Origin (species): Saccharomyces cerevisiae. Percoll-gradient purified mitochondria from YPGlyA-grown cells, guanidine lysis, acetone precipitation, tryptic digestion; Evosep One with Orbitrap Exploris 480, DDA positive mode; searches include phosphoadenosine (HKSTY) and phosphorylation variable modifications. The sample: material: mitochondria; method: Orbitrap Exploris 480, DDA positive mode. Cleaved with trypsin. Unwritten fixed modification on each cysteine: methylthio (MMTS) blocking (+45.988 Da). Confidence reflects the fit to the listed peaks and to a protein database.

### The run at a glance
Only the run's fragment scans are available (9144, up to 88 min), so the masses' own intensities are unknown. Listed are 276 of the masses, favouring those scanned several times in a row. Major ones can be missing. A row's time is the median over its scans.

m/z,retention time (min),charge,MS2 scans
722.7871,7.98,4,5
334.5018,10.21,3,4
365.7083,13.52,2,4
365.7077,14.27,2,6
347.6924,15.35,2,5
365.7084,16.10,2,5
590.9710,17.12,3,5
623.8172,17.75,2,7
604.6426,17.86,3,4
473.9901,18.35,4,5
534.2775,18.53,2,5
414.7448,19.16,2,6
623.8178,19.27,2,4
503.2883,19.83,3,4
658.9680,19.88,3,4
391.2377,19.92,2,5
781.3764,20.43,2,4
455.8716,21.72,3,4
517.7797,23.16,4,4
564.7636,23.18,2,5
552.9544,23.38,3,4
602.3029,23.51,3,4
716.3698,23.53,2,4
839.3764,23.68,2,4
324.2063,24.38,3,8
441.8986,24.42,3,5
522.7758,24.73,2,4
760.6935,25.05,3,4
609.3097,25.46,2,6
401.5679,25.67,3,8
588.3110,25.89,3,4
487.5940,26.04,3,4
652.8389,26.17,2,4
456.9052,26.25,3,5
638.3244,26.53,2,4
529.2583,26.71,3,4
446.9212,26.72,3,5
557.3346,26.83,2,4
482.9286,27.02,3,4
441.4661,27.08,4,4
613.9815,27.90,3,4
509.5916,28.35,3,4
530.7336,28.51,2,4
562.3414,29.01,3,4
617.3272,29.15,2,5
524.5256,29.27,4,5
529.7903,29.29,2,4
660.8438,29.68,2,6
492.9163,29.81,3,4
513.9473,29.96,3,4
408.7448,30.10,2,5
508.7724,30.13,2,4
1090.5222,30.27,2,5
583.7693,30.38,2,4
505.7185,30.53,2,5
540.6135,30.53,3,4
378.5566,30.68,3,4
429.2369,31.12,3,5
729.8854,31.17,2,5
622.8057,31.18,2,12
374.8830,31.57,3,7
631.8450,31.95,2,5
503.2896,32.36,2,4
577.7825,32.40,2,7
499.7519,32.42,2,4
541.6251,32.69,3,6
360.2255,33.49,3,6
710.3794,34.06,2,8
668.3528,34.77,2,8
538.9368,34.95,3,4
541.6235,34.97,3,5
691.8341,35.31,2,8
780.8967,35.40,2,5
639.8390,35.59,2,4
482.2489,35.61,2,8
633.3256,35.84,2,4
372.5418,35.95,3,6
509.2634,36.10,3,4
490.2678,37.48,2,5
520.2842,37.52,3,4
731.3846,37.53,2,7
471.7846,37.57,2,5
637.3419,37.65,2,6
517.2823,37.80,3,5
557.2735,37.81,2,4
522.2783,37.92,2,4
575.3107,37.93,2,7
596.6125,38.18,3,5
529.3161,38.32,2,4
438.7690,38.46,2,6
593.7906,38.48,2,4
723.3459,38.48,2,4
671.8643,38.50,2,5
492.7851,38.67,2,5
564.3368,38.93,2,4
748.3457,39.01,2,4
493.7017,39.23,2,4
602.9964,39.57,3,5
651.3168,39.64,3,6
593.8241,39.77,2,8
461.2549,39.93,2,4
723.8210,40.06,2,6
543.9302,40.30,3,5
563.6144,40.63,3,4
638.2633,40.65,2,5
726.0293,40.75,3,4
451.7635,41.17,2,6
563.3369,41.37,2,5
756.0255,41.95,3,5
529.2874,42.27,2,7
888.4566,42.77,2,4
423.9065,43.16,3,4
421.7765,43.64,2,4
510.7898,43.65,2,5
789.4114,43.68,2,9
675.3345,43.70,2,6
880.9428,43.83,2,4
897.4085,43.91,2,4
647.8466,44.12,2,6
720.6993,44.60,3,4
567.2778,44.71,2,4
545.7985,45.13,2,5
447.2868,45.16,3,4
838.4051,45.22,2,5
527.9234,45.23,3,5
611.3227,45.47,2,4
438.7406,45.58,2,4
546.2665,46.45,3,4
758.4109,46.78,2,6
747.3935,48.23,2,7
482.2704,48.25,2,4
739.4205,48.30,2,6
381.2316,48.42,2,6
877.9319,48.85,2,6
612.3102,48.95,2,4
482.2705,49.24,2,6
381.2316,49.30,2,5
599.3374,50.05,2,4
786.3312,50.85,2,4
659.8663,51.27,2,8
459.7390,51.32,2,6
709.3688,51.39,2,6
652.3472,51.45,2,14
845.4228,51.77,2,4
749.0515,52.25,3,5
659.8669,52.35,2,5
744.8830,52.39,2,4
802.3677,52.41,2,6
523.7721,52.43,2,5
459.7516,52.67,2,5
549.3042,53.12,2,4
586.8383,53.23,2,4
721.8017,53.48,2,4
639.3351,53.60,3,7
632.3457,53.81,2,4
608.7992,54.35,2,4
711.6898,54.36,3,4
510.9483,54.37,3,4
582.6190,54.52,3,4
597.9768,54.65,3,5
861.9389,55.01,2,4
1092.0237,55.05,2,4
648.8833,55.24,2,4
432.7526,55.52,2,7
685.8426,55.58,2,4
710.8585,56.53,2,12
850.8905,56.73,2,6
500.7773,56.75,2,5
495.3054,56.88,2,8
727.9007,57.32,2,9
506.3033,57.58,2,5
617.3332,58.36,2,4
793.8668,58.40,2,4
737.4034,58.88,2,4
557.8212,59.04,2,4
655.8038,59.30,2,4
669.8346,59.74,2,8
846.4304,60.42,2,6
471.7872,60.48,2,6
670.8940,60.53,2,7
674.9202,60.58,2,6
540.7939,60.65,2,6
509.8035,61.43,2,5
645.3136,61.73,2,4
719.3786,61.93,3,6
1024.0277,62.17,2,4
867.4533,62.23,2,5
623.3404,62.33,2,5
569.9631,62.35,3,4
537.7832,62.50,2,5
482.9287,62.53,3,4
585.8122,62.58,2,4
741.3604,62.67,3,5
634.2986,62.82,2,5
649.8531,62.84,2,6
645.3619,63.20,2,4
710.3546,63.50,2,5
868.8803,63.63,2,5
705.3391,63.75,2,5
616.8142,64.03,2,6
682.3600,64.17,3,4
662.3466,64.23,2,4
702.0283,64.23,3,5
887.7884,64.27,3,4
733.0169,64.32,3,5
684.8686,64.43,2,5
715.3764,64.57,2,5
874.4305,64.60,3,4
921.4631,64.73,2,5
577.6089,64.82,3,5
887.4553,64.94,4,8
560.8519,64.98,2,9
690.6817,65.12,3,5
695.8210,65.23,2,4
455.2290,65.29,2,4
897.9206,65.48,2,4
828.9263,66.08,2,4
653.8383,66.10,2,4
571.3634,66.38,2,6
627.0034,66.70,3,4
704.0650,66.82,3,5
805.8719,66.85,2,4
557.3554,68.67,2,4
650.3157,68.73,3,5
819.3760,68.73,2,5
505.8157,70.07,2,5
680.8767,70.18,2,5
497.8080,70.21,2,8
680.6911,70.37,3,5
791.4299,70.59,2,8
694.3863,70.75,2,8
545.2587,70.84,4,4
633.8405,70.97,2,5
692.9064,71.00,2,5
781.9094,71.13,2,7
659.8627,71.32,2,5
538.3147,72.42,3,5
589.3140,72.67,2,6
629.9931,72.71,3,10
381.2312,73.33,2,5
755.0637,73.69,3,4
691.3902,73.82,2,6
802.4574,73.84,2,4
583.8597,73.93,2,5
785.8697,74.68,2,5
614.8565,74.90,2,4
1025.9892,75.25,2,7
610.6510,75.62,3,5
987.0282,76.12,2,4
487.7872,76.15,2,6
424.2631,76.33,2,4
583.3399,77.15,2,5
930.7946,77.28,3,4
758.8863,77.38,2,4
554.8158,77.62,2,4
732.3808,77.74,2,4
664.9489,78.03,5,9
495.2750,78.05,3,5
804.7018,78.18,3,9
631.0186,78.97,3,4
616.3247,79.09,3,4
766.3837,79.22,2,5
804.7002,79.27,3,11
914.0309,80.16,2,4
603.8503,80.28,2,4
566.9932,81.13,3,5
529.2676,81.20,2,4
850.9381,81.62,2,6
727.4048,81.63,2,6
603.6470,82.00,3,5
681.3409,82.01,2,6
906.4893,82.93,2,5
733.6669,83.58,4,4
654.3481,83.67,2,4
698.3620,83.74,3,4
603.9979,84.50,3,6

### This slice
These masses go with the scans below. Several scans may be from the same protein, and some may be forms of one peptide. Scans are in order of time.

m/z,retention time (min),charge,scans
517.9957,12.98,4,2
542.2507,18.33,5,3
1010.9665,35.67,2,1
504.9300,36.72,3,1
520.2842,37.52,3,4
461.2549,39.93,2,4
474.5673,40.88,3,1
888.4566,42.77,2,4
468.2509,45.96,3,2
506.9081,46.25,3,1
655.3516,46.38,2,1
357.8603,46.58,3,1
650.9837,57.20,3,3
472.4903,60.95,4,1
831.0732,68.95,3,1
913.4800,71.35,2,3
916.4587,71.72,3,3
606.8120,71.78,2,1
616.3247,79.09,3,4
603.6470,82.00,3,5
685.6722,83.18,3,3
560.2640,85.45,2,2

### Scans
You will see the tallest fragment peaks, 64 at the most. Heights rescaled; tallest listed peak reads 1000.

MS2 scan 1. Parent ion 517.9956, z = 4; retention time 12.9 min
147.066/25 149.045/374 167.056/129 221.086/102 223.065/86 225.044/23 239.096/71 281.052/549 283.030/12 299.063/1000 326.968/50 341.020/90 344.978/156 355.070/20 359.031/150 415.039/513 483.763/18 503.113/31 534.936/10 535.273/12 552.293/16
Candidates:
1) SDTYFNTHHPSPEQRPR (prob. 60%)
Source protein: D-lactate dehydrogenase [cytochrome] 1, mitochondrial (DLD1, P32891), if the peptide is right
Ions assigned: y8(2+) = 483.763; y13(3+) = 534.936; y13(3+) M+1 = 535.273; y9(2+) = 552.293

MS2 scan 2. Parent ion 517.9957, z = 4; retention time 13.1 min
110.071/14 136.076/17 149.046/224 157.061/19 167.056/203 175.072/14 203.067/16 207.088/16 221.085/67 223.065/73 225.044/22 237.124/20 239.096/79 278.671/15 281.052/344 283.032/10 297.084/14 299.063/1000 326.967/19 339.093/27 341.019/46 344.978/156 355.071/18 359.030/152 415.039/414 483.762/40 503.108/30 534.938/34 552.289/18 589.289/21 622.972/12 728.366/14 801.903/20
Candidates: unknown

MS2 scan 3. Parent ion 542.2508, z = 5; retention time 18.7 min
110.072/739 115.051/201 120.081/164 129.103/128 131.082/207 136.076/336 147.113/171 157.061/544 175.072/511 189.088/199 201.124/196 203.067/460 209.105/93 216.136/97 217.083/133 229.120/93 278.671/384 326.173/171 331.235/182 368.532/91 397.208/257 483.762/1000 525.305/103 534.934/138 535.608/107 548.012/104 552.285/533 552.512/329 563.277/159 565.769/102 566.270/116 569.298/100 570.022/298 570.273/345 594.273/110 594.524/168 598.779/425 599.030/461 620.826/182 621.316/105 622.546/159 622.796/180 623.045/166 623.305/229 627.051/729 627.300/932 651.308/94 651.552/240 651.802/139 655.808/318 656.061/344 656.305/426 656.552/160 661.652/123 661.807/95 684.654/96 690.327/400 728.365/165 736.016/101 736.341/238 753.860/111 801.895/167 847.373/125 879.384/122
Candidates:
1) SDLDAHSDTYFNTHHPSPEQRPR (prob. 90%)
Source protein: D-lactate dehydrogenase [cytochrome] 1, mitochondrial (DLD1, P32891)
Ions assigned: imm(H) = 110.072; imm(F) = 120.081; imm(Y) = 136.076; a2 = 175.072; b2 = 203.067; y4(2+) = 278.671; y9(3+) = 368.532; y8(2+) = 483.762; y13(3+) = 534.934; y9(2+) = 552.285; y10(2+) = 620.826; y17(3+) = 690.327; y12(2+) = 728.365; y18(3+) = 736.016; y13(2+) = 801.895

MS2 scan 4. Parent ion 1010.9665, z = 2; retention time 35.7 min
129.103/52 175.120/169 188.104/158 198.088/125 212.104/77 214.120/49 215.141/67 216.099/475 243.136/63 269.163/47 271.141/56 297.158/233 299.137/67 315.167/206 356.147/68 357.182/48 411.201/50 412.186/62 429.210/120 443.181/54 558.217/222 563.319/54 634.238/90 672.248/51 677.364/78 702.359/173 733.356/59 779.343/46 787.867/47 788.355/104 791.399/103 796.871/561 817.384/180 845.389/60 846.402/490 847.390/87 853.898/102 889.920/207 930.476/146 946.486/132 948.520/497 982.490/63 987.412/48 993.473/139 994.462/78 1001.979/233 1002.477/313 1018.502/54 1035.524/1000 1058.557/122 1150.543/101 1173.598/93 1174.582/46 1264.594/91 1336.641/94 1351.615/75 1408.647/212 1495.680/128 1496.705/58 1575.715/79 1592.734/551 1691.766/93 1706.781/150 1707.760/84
Candidates:
1) NTVNPSGSNDPFNNSTSLR (prob. 99%)
Source protein: Exocyst complex component EXO84 (EXO84, P38261)
Ions assigned: y1 = 175.120; a2 = 188.104; b2-H2O = 198.088; internal NP = 212.104; internal VN = 214.120; b2 = 216.099; b3-H2O = 297.158; internal NPS = 299.137; b3 = 315.167; b4-H2O = 411.201; b4-NH3 = 412.186; b4 = 429.210; internal PSGSND = 558.217; y5 = 563.319; y6 = 677.364; y15-H2O(2+) = 787.867; y15-NH3(2+) = 788.355; y7 = 791.399; y15(2+) = 796.871; y16-NH3(2+) = 845.389; y16(2+) = 853.898; y9-NH3 = 1018.502; y9 = 1035.524; y10 = 1150.543; y11 = 1264.594; y12 = 1351.615; y13 = 1408.647; y14 = 1495.680; y15-NH3 = 1575.715; y15 = 1592.734; y16 = 1706.781

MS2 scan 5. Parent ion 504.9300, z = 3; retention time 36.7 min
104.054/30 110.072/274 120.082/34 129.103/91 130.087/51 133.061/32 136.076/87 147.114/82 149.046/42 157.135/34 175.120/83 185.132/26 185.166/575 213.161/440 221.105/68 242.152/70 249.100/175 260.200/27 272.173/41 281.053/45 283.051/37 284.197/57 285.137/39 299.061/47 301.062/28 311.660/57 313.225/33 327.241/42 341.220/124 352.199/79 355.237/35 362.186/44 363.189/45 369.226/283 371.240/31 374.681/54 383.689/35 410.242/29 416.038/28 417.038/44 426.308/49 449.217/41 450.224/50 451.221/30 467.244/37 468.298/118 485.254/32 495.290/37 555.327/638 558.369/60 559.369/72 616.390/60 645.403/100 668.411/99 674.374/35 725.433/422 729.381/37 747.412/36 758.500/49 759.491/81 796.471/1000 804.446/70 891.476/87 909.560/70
Candidates:
1) HFSIHSGMGSALLR (prob. 90%)
Source protein: tRNA-dihydrouridine(20) synthase [NAD(P)+] (SMM1, P53720)
Ions assigned: imm(M) = 104.054; imm(H) = 110.072; imm(F) = 120.082; y1 = 175.120; b2 = 285.137; b5(2+) = 311.660; b7-H2O(2+) = 374.681; b7(2+) = 383.689; b4-H2O = 467.244; b4 = 485.254; y8 = 804.446; y9 = 891.476
Probable co-eluting peptide: VLAGISVPPR [z=2] - b2 = 213.161; y2 = 272.173; b3 = 284.197; b4 = 341.220; y3 = 369.226; y4 = 468.298; y5 = 555.327; y6 = 668.411; y7 = 725.433; y8 = 796.471; y9 = 909.560

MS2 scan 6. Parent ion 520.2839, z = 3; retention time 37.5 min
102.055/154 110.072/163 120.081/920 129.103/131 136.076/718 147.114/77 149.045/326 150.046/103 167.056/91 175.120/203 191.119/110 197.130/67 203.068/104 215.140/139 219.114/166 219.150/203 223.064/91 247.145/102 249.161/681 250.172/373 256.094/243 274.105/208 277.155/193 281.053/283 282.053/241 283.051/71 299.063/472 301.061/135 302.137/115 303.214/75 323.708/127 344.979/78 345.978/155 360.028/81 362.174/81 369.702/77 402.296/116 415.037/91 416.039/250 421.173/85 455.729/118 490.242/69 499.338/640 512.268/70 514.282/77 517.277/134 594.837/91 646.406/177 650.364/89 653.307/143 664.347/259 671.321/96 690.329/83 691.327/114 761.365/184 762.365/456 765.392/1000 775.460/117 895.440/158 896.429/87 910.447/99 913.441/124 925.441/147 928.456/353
Candidates:
1) ELQHYIEFPVKR (prob. 99%)
Source protein: Glycerol-3-phosphate dehydrogenase, mitochondrial (GUT2, P32191)
Ions assigned: a1 = 102.055; imm(H) = 110.072; imm(F) = 120.081; imm(Y) = 136.076; y1 = 175.120; a2 = 215.140; y4(2+) = 250.172; y2 = 303.214; y5(2+) = 323.708; b4-H2O = 490.242; y4 = 499.338; parent-H2O(3+) = 514.282; y9(2+) = 594.837; y5 = 646.406; b5-H2O = 653.307; b5 = 671.321; y6 = 775.460; b7-H2O = 895.440; b7-NH3 = 896.429; b7 = 913.441

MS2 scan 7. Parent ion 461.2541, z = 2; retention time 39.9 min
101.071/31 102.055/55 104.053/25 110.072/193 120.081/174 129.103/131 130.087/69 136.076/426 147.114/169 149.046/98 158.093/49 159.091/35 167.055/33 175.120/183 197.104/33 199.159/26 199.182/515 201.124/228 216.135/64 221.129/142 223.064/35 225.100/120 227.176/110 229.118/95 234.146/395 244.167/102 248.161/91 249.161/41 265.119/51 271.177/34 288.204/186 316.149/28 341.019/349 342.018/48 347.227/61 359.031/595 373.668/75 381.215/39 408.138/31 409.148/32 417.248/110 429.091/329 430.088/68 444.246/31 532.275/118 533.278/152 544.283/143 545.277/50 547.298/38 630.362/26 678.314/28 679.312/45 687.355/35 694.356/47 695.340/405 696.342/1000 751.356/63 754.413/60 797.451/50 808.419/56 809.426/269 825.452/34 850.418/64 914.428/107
Candidates:
1) LLYDEIR (prob. 99%)
Source protein: Small ribosomal subunit protein uS2m (MRP4, P32902)
Ions assigned: imm(E) = 102.055; imm(Y) = 136.076; y1-NH3 = 158.093; y1 = 175.120; a2 = 199.182; b2 = 227.176; y2-NH3 = 271.177; y2 = 288.204; y3 = 417.248; y4 = 532.275; y5-NH3 = 678.314; y5 = 695.340; y6 = 808.419

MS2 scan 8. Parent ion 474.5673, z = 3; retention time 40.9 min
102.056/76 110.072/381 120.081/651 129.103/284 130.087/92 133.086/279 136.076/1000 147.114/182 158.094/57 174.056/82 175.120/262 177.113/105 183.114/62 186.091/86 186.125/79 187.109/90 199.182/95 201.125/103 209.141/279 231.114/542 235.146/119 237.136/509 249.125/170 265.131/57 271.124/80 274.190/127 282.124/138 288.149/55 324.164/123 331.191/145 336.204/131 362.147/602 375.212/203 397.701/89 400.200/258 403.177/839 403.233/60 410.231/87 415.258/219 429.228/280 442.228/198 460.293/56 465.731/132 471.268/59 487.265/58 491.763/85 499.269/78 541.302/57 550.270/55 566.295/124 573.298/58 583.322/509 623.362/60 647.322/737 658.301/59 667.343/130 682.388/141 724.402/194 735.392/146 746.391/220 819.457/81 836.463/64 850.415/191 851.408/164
Candidates:
1) EFYVHVPM(+15.99)EVR (prob. 99%)
Source protein: D-arabinono-1,4-lactone oxidase (ALO1, P54783)
Ions assigned: a1 = 102.056; imm(H) = 110.072; imm(F) = 120.081; imm(Y) = 136.076; y1-NH3 = 158.094; y1 = 175.120; a2 = 249.125; y2 = 274.190; y5(2+) = 324.164; internal VHV = 336.204; internal YVH = 400.200; y3 = 403.233; y7-CH4SO(2+) = 410.231; y7(2+) = 442.228; y8(2+) = 491.763; internal YVHV = 499.269; y4 = 550.270; y9(2+) = 573.298; y5-CH4SO = 583.322; y5 = 647.322; b5-H2O = 658.301; y6-CH4SO = 682.388; y6 = 746.391; y7-CH4SO = 819.457

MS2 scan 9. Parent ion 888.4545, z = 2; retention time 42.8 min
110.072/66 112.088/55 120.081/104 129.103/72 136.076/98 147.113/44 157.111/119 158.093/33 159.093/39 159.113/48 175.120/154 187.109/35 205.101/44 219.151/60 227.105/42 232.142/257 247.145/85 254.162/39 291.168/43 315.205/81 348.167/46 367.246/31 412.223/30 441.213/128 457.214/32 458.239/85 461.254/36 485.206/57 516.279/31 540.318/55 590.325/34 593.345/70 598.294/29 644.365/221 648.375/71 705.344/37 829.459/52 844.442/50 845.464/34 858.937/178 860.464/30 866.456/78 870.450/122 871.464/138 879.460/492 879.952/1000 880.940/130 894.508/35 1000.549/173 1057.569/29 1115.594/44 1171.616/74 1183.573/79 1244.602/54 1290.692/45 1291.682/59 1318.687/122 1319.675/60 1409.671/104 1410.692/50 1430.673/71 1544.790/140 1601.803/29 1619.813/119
Candidates:
1) RPLPETSIYNFPEGR (prob. 99%)
Source protein: NADPH-dependent 1-acyldihydroxyacetone phosphate reductase (AYR1, P40471)
Ions assigned: imm(R-NH3) = 112.088; imm(F) = 120.081; imm(Y) = 136.076; y1-H2O = 157.111; y1-NH3 = 158.093; y1 = 175.120; internal PE = 227.105; y2 = 232.142; b2 = 254.162; b3 = 367.246; y4-NH3 = 441.213; y4 = 458.239; b5 = 593.345; y12(2+) = 705.344; parent-H2O(2+) = 879.460; parent-NH3(2+) = 879.952; b8 = 894.508; b9 = 1057.569; b10 = 1171.616; y10 = 1183.573; a11 = 1290.692; b11 = 1318.687; y12 = 1409.671; b13 = 1544.790; b14 = 1601.803; y14 = 1619.813

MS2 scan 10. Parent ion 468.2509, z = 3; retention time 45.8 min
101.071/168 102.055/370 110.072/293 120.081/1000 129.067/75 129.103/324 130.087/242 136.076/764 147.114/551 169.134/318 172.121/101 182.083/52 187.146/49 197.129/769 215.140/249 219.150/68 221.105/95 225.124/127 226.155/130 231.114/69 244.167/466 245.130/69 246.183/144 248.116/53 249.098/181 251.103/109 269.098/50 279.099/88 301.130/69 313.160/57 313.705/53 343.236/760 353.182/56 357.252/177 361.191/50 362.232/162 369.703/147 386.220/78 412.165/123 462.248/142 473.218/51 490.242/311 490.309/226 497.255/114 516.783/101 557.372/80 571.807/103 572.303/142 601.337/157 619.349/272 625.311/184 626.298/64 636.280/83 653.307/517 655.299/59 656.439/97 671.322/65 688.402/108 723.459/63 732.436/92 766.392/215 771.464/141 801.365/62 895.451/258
Compared with scan 6, this peptide measures about 156.10 Da lighter. Recurring here: scan 6's b5. Shifted by that mass, divided by the ion's charge: that scan's y2 to 147.114 (y1 here), y4 to 343.236 (y3 here), y4(2+) to 172.121 (y3(2+) here), y5 to 490.309 (y4 here), y6 to 619.349 (y5 here).
Candidates:
1) ELQHYIEFPVK (prob. 99%)
Source protein: Glycerol-3-phosphate dehydrogenase, mitochondrial (GUT2, P32191)
Ions assigned: imm(Q) = 101.071; a1 = 102.055; imm(H) = 110.072; imm(F) = 120.081; y1-H2O = 129.103; y1-NH3 = 130.087; imm(Y) = 136.076; y1 = 147.114; internal PV-CO = 169.134; y3(2+) = 172.121; internal PV = 197.129; a2 = 215.140; b2-H2O = 225.124; internal FP = 245.130; y2 = 246.183; internal HY = 301.130; y3 = 343.236; b3-H2O = 353.182; parent-H2O(3+) = 462.248; b4-H2O = 490.242; y4 = 490.309; y8(2+) = 516.783; y9-H2O(2+) = 571.807; y9-NH3(2+) = 572.303; y5-H2O = 601.337; y5 = 619.349; b5-H2O = 653.307; b5 = 671.322; y6 = 732.436; b6-H2O = 766.392

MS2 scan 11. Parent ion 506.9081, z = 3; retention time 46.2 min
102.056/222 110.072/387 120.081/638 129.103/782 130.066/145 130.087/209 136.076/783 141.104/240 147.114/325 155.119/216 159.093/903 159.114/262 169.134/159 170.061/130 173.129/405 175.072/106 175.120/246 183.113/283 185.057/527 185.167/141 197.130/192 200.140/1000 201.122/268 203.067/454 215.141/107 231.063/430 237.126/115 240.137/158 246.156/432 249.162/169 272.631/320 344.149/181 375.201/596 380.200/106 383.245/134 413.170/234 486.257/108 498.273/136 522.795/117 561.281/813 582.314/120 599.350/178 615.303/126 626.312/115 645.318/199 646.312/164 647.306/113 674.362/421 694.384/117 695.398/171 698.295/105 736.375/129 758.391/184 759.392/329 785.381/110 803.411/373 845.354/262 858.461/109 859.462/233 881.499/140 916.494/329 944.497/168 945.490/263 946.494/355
Candidates:
1) DDDEKLELWEAR (prob. 99%)
Source protein: D-lactate dehydrogenase [cytochrome] 1, mitochondrial (DLD1, P32891)
Ions assigned: imm(E) = 102.056; imm(W) = 159.093; y1 = 175.120; a2 = 203.067; b2 = 231.063; y2 = 246.156; y4-NH3(2+) = 272.631; y3 = 375.201; internal DEKL = 486.257; y8(2+) = 522.795; y4 = 561.281; y5 = 674.362; b6-H2O = 698.295; y6 = 803.411; b7 = 845.354; y7 = 916.494

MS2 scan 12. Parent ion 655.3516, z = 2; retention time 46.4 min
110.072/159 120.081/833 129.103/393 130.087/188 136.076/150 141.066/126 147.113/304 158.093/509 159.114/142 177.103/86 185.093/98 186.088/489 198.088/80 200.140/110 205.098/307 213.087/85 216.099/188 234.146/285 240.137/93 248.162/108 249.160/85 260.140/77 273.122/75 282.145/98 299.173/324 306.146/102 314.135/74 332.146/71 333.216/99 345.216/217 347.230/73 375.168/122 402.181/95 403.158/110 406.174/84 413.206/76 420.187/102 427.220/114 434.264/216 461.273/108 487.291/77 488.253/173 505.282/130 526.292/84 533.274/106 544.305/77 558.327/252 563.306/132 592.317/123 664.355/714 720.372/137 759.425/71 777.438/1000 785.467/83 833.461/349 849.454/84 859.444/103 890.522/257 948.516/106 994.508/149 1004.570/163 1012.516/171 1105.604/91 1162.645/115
Candidates:
1) FGTNIITETVSK (prob. 99%)
Source protein: Thioredoxin reductase 2, mitochondrial (TRR2, P38816)
Ions assigned: imm(F) = 120.081; y1-H2O = 129.103; y1-NH3 = 130.087; y1 = 147.113; a2 = 177.103; internal TN-H2O = 198.088; b2 = 205.098; internal TN = 216.099; y2 = 234.146; internal GTN = 273.122; b3 = 306.146; internal TET-H2O = 314.135; internal TET = 332.146; y3 = 333.216; b4-H2O = 402.181; b4 = 420.187; y4 = 434.264; a5 = 505.282; b5 = 533.274; y10-H2O(2+) = 544.305; y5 = 563.306; y6 = 664.355; y7-H2O = 759.425; y7 = 777.438; y8 = 890.522; y9 = 1004.570; y11 = 1162.645

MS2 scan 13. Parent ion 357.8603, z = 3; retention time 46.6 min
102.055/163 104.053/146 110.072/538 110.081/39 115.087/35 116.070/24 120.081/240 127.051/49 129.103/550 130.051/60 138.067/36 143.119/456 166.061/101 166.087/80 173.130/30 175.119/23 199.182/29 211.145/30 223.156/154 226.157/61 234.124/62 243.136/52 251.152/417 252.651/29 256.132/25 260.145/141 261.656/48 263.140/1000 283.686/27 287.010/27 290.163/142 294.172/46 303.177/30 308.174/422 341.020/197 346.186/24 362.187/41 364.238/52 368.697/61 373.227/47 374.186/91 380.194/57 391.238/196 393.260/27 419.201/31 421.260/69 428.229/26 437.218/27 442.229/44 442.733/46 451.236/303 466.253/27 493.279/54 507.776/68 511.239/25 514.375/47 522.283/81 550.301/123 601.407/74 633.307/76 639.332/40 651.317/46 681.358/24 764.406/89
Candidates:
1) GLHLEMKPF (prob. 99%)
Source protein: NADPH-dependent 1-acyldihydroxyacetone phosphate reductase (AYR1, P40471)
Ions assigned: imm(E) = 102.055; imm(M) = 104.053; imm(H) = 110.072; imm(F) = 120.081; a2 = 143.119; y1 = 166.087; internal LH-CO = 223.156; internal KP = 226.157; internal LE = 243.136; internal LH = 251.152; internal MK = 260.145; y2 = 263.140; b3-H2O = 290.163; b3 = 308.174; internal HLE-H2O = 362.187; internal LHL = 364.238; y3-H2O = 373.227; internal HLE = 380.194; y3 = 391.238; b4 = 421.260; y7-H2O(2+) = 442.229; y7-H2O(2+) M+1 = 442.733; y7(2+) = 451.236; internal LHLE = 493.279; y8(2+) = 507.776; internal HLEM = 511.239; y4 = 522.283; b5 = 550.301; y5-H2O = 633.307; y5 = 651.317; y6 = 764.406

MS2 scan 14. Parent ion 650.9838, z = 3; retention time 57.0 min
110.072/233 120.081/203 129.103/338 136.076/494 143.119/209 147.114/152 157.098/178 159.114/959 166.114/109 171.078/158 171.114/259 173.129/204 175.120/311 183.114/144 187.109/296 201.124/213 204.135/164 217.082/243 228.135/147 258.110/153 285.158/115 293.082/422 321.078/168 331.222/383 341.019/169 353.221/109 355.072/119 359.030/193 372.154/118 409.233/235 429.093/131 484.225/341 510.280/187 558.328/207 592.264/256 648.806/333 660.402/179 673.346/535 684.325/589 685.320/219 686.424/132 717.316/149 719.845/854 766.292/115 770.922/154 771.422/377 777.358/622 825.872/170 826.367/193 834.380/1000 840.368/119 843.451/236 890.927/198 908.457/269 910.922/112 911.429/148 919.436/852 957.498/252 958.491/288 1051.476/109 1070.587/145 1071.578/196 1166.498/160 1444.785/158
Candidates:
1) LGLNDAAITDEFNMDRR (prob. 99%)
Source protein: Small ribosomal subunit protein uS15m (MRPS28, P21771)
Ions assigned: imm(F) = 120.081; a2 = 143.119; y2(2+) = 166.114; b2 = 171.114; y1 = 175.120; internal TD = 217.082; internal LN = 228.135; internal DAA = 258.110; internal GLN = 285.158; y2 = 331.222; internal NDAA = 372.154; y7(2+) = 484.225; y9(2+) = 592.264; y10(2+) = 648.806; y11(2+) = 684.325; y12(2+) = 719.845; y13(2+) = 777.358; y14-NH3(2+) = 825.872; y14-NH3(2+) M+1 = 826.367; y14(2+) = 834.380; y15(2+) = 890.927; y16-NH3(2+) = 910.922; y16-NH3(2+) M+1 = 911.429; y16(2+) = 919.436; y9-NH3 = 1166.498

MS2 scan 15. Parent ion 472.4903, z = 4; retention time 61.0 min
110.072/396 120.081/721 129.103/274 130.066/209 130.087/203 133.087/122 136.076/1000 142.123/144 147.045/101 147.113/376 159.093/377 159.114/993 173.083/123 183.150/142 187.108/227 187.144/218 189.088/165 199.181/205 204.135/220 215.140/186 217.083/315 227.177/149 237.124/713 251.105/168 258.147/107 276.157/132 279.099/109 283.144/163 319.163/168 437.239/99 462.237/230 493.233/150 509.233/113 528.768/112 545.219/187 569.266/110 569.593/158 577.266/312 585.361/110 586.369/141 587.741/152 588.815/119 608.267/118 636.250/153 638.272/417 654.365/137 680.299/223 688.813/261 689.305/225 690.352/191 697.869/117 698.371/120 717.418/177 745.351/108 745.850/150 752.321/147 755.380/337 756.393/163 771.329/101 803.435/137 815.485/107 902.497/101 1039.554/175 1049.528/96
Candidates:
1) LTYDFAHHVLIDWEK (prob. 99%)
Source protein: Mitochondrial hydrolase YKR070W (YKR070W, P36151)
Ions assigned: imm(H) = 110.072; imm(F) = 120.081; y1-H2O = 129.103; y1-NH3 = 130.087; imm(Y) = 136.076; y1 = 147.113; imm(W) = 159.093; a2 = 187.144; internal LI-CO = 199.181; b2 = 215.140; internal LI = 227.177; internal YD-CO = 251.105; y2-H2O = 258.147; y2 = 276.157; internal YD = 279.099; y3 = 462.237; b4 = 493.233; y4 = 577.266; y9(2+) = 588.815; y5 = 690.352; y11(2+) = 697.869; y11(2+) M+1 = 698.371; y12(2+) = 755.380; y6 = 803.435; y7 = 902.497; y8 = 1039.554

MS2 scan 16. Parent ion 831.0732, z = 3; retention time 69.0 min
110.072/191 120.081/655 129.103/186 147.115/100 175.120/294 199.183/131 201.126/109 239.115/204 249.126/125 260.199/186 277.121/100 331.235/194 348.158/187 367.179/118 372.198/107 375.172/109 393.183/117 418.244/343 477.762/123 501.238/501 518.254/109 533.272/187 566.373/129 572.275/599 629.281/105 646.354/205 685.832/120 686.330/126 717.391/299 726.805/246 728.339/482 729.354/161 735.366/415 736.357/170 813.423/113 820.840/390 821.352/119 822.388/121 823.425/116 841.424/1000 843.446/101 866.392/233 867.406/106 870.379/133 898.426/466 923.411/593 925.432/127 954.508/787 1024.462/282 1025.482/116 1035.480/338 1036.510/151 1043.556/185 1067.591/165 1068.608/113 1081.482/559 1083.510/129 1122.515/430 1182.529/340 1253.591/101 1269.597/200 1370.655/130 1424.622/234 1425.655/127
Candidates:
1) THQFDVLIIGGGATGTGCALDAATR (prob. 99%)
Source protein: Glycerol-3-phosphate dehydrogenase, mitochondrial (GUT2, P32191)
Ions assigned: imm(H) = 110.072; imm(F) = 120.081; y1 = 175.120; b2 = 239.115; b3 = 367.179; y4 = 418.244; b8(2+) = 477.762; y5 = 533.272; y6 = 646.354; y7 = 717.391; b6 = 728.339; b17(2+) = 813.423; b7 = 841.424; y8 = 866.392; y9 = 923.411; b8 = 954.508; y10 = 1024.462; b9 = 1067.591; y11 = 1081.482; y12 = 1182.529; y16 = 1424.622

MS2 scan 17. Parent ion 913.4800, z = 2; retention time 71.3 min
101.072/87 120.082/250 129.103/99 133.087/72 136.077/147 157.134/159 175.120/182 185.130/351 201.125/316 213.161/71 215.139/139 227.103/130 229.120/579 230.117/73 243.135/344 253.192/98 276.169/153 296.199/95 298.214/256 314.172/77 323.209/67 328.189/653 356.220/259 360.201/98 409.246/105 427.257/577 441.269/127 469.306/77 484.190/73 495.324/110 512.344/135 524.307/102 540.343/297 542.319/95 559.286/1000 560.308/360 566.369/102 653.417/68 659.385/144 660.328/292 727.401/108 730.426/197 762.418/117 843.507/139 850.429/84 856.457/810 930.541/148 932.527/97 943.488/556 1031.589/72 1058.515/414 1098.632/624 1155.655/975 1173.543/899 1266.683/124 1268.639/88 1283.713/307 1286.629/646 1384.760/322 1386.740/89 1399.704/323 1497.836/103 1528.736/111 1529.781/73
Candidates:
1) ALLELLDDSPVTPGETR (prob. 99%)
Source protein: Sphingolipid long chain base-responsive protein PIL1 (PIL1, P53252)
Ions assigned: a2 = 157.134; y1 = 175.120; b2 = 185.130; internal VT = 201.125; internal LE-CO = 215.139; internal LD = 229.120; internal LE = 243.135; y2 = 276.169; b3 = 298.214; internal LLE = 356.220; b4-H2O = 409.246; b4 = 427.257; internal LLEL = 469.306; a5 = 512.344; b5 = 540.343; y5 = 559.286; y6 = 660.328; y8 = 856.457; y9 = 943.488; y10 = 1058.515; y11 = 1173.543; y12 = 1286.629; y13 = 1399.704

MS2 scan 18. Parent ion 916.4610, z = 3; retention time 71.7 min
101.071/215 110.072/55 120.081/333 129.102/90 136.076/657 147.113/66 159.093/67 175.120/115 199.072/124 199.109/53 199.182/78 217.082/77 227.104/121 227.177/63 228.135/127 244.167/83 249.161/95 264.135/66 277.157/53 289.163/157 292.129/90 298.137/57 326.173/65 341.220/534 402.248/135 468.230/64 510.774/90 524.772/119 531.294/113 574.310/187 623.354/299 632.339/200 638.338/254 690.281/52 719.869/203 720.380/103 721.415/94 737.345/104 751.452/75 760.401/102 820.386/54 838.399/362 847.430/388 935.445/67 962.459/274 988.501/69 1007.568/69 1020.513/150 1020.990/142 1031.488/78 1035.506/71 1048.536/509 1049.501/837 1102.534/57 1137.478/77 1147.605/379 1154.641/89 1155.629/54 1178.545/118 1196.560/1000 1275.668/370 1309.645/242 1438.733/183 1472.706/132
Candidates:
1) IIEEHDTPLVQYIFSDSQTEINR (prob. 90%)
Source protein: Fatty aldehyde dehydrogenase HFD1 (HFD1, Q04458)
Ions assigned: imm(Q) = 101.071; imm(H) = 110.072; imm(F) = 120.081; imm(Y) = 136.076; y1 = 175.120; internal DT-H2O = 199.072; internal TP = 199.109; a2 = 199.182; internal DT = 217.082; b2 = 227.177; internal VQ = 228.135; internal YI-CO = 249.161; internal QY-CO = 264.135; internal YI = 277.157; y2 = 289.163; internal QY = 292.129; internal LVQ = 341.220; y3 = 402.248; b8(2+) = 468.230; b9(2+) = 524.772; y4 = 531.294; b10(2+) = 574.310; y5 = 632.339; b11(2+) = 638.338; b12(2+) = 719.869; b6 = 737.345; y6 = 760.401; b7-H2O = 820.386; b7 = 838.399; y7 = 847.430; b8 = 935.445; y8 = 962.459; y9-H2O = 1031.488; b9 = 1048.536; b10 = 1147.605; y10-H2O = 1178.545; y10 = 1196.560; b11 = 1275.668; y11 = 1309.645; b12 = 1438.733; y12 = 1472.706

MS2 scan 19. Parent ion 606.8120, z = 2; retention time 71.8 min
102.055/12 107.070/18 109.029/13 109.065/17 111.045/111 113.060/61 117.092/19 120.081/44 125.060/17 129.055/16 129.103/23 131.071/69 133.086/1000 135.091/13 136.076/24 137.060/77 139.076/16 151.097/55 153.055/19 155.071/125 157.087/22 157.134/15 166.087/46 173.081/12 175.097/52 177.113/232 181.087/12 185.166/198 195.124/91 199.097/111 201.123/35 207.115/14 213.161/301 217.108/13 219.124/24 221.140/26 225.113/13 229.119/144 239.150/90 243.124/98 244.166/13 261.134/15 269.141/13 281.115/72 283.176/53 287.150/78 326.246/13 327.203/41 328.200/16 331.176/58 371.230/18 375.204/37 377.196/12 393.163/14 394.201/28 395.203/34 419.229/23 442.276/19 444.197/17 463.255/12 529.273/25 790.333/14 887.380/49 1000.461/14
Candidates:
1) IVLPSFYCPK (prob. 65%)
Source protein: Glycerol-3-phosphate dehydrogenase, mitochondrial (GUT2, P32191), if the peptide is right
Ions assigned: imm(F) = 120.081; y1-H2O = 129.103; imm(Y) = 136.076; a2 = 185.166; b2 = 213.161; y2 = 244.166; b3 = 326.246; y3 = 393.163; y7(2+) = 444.197; y6 = 790.333; y7 = 887.380; y8 = 1000.461

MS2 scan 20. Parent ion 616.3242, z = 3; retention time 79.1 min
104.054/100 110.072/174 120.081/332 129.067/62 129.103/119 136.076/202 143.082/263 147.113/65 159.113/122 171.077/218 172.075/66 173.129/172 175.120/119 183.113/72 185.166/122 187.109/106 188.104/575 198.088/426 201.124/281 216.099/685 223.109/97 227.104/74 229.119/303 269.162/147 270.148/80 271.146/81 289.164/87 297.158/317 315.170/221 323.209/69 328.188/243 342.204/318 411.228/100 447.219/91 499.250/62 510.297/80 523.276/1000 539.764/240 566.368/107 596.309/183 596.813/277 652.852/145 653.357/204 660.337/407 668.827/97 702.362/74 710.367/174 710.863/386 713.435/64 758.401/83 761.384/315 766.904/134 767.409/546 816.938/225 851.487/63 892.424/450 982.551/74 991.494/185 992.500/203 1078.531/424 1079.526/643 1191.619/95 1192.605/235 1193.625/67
Candidates:
1) NTVLDLLSVMTHPHNR (prob. 99%)
Source protein: Small ribosomal subunit protein mS29 (RSM23, Q01163)
Ions assigned: imm(M) = 104.054; imm(H) = 110.072; internal SV-CO = 159.113; internal TV-CO = 173.129; y1 = 175.120; internal TV-H2O = 183.113; internal SV = 187.109; a2 = 188.104; b2-H2O = 198.088; internal TV = 201.124; b2 = 216.099; internal LD = 229.119; y2 = 289.164; b3-H2O = 297.158; b3 = 315.170; internal VLD = 328.188; internal LDL = 342.204; b4-NH3 = 411.228; y4 = 523.276; y9(2+) = 539.764; y10(2+) = 596.309; y11(2+) = 652.852; y11(2+) M+1 = 653.357; y5 = 660.337; y12(2+) = 710.367; y13-NH3(2+) = 758.401; y6 = 761.384; y13(2+) = 766.904; y7 = 892.424; y8 = 991.494; y8 M+1 = 992.500; y9 = 1078.531; y10 = 1191.619

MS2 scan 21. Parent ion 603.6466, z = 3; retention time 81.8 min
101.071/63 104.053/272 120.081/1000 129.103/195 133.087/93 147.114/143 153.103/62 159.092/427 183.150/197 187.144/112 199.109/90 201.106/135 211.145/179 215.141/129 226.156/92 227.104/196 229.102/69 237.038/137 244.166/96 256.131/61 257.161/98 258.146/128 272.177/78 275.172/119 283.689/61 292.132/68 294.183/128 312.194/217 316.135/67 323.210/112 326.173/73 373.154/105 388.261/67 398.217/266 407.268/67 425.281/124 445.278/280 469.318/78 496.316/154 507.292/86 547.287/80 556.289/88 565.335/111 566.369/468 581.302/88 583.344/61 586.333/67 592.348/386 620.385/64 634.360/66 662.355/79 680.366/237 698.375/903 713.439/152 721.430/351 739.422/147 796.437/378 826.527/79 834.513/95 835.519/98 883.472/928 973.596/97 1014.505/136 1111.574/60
Candidates: not identified

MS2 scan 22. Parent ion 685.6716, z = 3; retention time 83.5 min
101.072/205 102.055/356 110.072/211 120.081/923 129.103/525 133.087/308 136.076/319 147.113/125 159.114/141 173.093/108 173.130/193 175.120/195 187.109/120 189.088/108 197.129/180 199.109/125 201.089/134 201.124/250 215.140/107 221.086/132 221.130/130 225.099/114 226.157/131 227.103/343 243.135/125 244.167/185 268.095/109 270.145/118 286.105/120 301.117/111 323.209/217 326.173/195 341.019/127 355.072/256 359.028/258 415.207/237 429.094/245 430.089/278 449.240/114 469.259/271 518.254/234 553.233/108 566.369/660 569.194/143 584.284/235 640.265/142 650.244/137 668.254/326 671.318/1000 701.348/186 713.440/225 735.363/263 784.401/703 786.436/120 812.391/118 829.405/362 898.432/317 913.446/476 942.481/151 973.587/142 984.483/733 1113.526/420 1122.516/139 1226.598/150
Candidates:
1) LSDKEQQLEAELSDFFR (prob. 99%)
Source protein: Small ribosomal subunit protein uS2m (MRP4, P32902)
Ions assigned: imm(Q) = 101.072; imm(E) = 102.055; imm(F) = 120.081; internal EA-CO = 173.093; a2 = 173.130; y1 = 175.120; internal EA = 201.089; b2 = 201.124; internal LE-CO = 215.140; internal LE = 243.135; b7(2+) = 415.207; y3 = 469.259; y4 = 584.284; y5 = 671.318; b6 = 701.348; y6 = 784.401; b7 = 829.405; y7 = 913.446; y8 = 984.483; y9 = 1113.526; y10 = 1226.598

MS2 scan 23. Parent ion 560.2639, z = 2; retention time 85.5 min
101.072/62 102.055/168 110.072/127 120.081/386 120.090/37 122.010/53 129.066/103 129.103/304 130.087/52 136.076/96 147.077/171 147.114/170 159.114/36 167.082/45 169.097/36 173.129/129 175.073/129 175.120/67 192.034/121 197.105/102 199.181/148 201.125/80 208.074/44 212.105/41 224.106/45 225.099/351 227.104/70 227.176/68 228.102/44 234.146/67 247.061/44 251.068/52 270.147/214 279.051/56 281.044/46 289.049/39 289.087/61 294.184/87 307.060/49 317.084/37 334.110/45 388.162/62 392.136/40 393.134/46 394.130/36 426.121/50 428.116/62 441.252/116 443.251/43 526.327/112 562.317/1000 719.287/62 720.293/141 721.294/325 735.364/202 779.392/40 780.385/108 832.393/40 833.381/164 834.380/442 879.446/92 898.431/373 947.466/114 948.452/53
Candidates:
1) SSIICEFFK (prob. 99%)
Source protein: Glycerol-3-phosphate dehydrogenase, mitochondrial (GUT2, P32191)
Ions assigned: imm(E) = 102.055; imm(F) = 120.081; y1-H2O = 129.103; y1-NH3 = 130.087; a2 = 147.077; y1 = 147.114; b2 = 175.073; b3-H2O = 270.147; y2 = 294.184; y3 = 441.252; y5 = 719.287

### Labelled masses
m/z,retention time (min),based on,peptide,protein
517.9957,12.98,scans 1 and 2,SDTYFNTHHPSPEQRPR (uncertain),"DLD1, if the peptide is right"
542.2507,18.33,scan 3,SDLDAHSDTYFNTHHPSPEQRPR,DLD1
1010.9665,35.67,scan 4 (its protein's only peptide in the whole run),NTVNPSGSNDPFNNSTSLR,EXO84 (rests on one peptide)
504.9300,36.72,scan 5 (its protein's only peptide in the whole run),HFSIHSGMGSALLR,SMM1 (rests on one peptide)
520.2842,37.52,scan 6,ELQHYIEFPVKR,GUT2
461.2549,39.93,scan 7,LLYDEIR,MRP4
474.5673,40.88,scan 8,EFYVHVPM(+15.99)EVR,ALO1
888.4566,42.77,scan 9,RPLPETSIYNFPEGR,AYR1
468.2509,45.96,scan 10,ELQHYIEFPVK,GUT2
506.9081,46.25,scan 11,DDDEKLELWEAR,DLD1
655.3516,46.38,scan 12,FGTNIITETVSK,TRR2
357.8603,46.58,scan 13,GLHLEMKPF,AYR1
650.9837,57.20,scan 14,LGLNDAAITDEFNMDRR,MRPS28
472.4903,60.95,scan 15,LTYDFAHHVLIDWEK,YKR070W
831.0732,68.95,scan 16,THQFDVLIIGGGATGTGCALDAATR,GUT2
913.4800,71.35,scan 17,ALLELLDDSPVTPGETR,PIL1
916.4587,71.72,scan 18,IIEEHDTPLVQYIFSDSQTEINR,HFD1
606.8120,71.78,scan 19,IVLPSFYCPK (uncertain),"GUT2, if the peptide is right"
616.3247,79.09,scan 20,NTVLDLLSVMTHPHNR,RSM23
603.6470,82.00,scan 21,unknown,-
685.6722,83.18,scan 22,LSDKEQQLEAELSDFFR,MRP4
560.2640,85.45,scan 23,SSIICEFFK,GUT2

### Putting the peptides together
- Scans 3 and 11: 2 peptides of D-lactate dehydrogenase [cytochrome] 1, mitochondrial (DLD1, P32891). These scans cover residues 130-152 and 425-436 of its 587 residues. Scan 1 may belong here too.
- Scans 6, 10, 16 and 23: 4 peptides of Glycerol-3-phosphate dehydrogenase, mitochondrial (GUT2, P32191). These scans cover residues 65-89, 397-408 and 531-539 of its 649 residues. Scan 19 may belong here too.
- Scans 7 and 22: 2 peptides of Small ribosomal subunit protein uS2m (MRP4, P32902). These scans cover residues 49-55 and 82-98 of its 394 residues.
- Scans 9 and 13: 2 peptides of NADPH-dependent 1-acyldihydroxyacetone phosphate reductase (AYR1, P40471). These scans cover residues 170-178 and 198-212 of its 297 residues.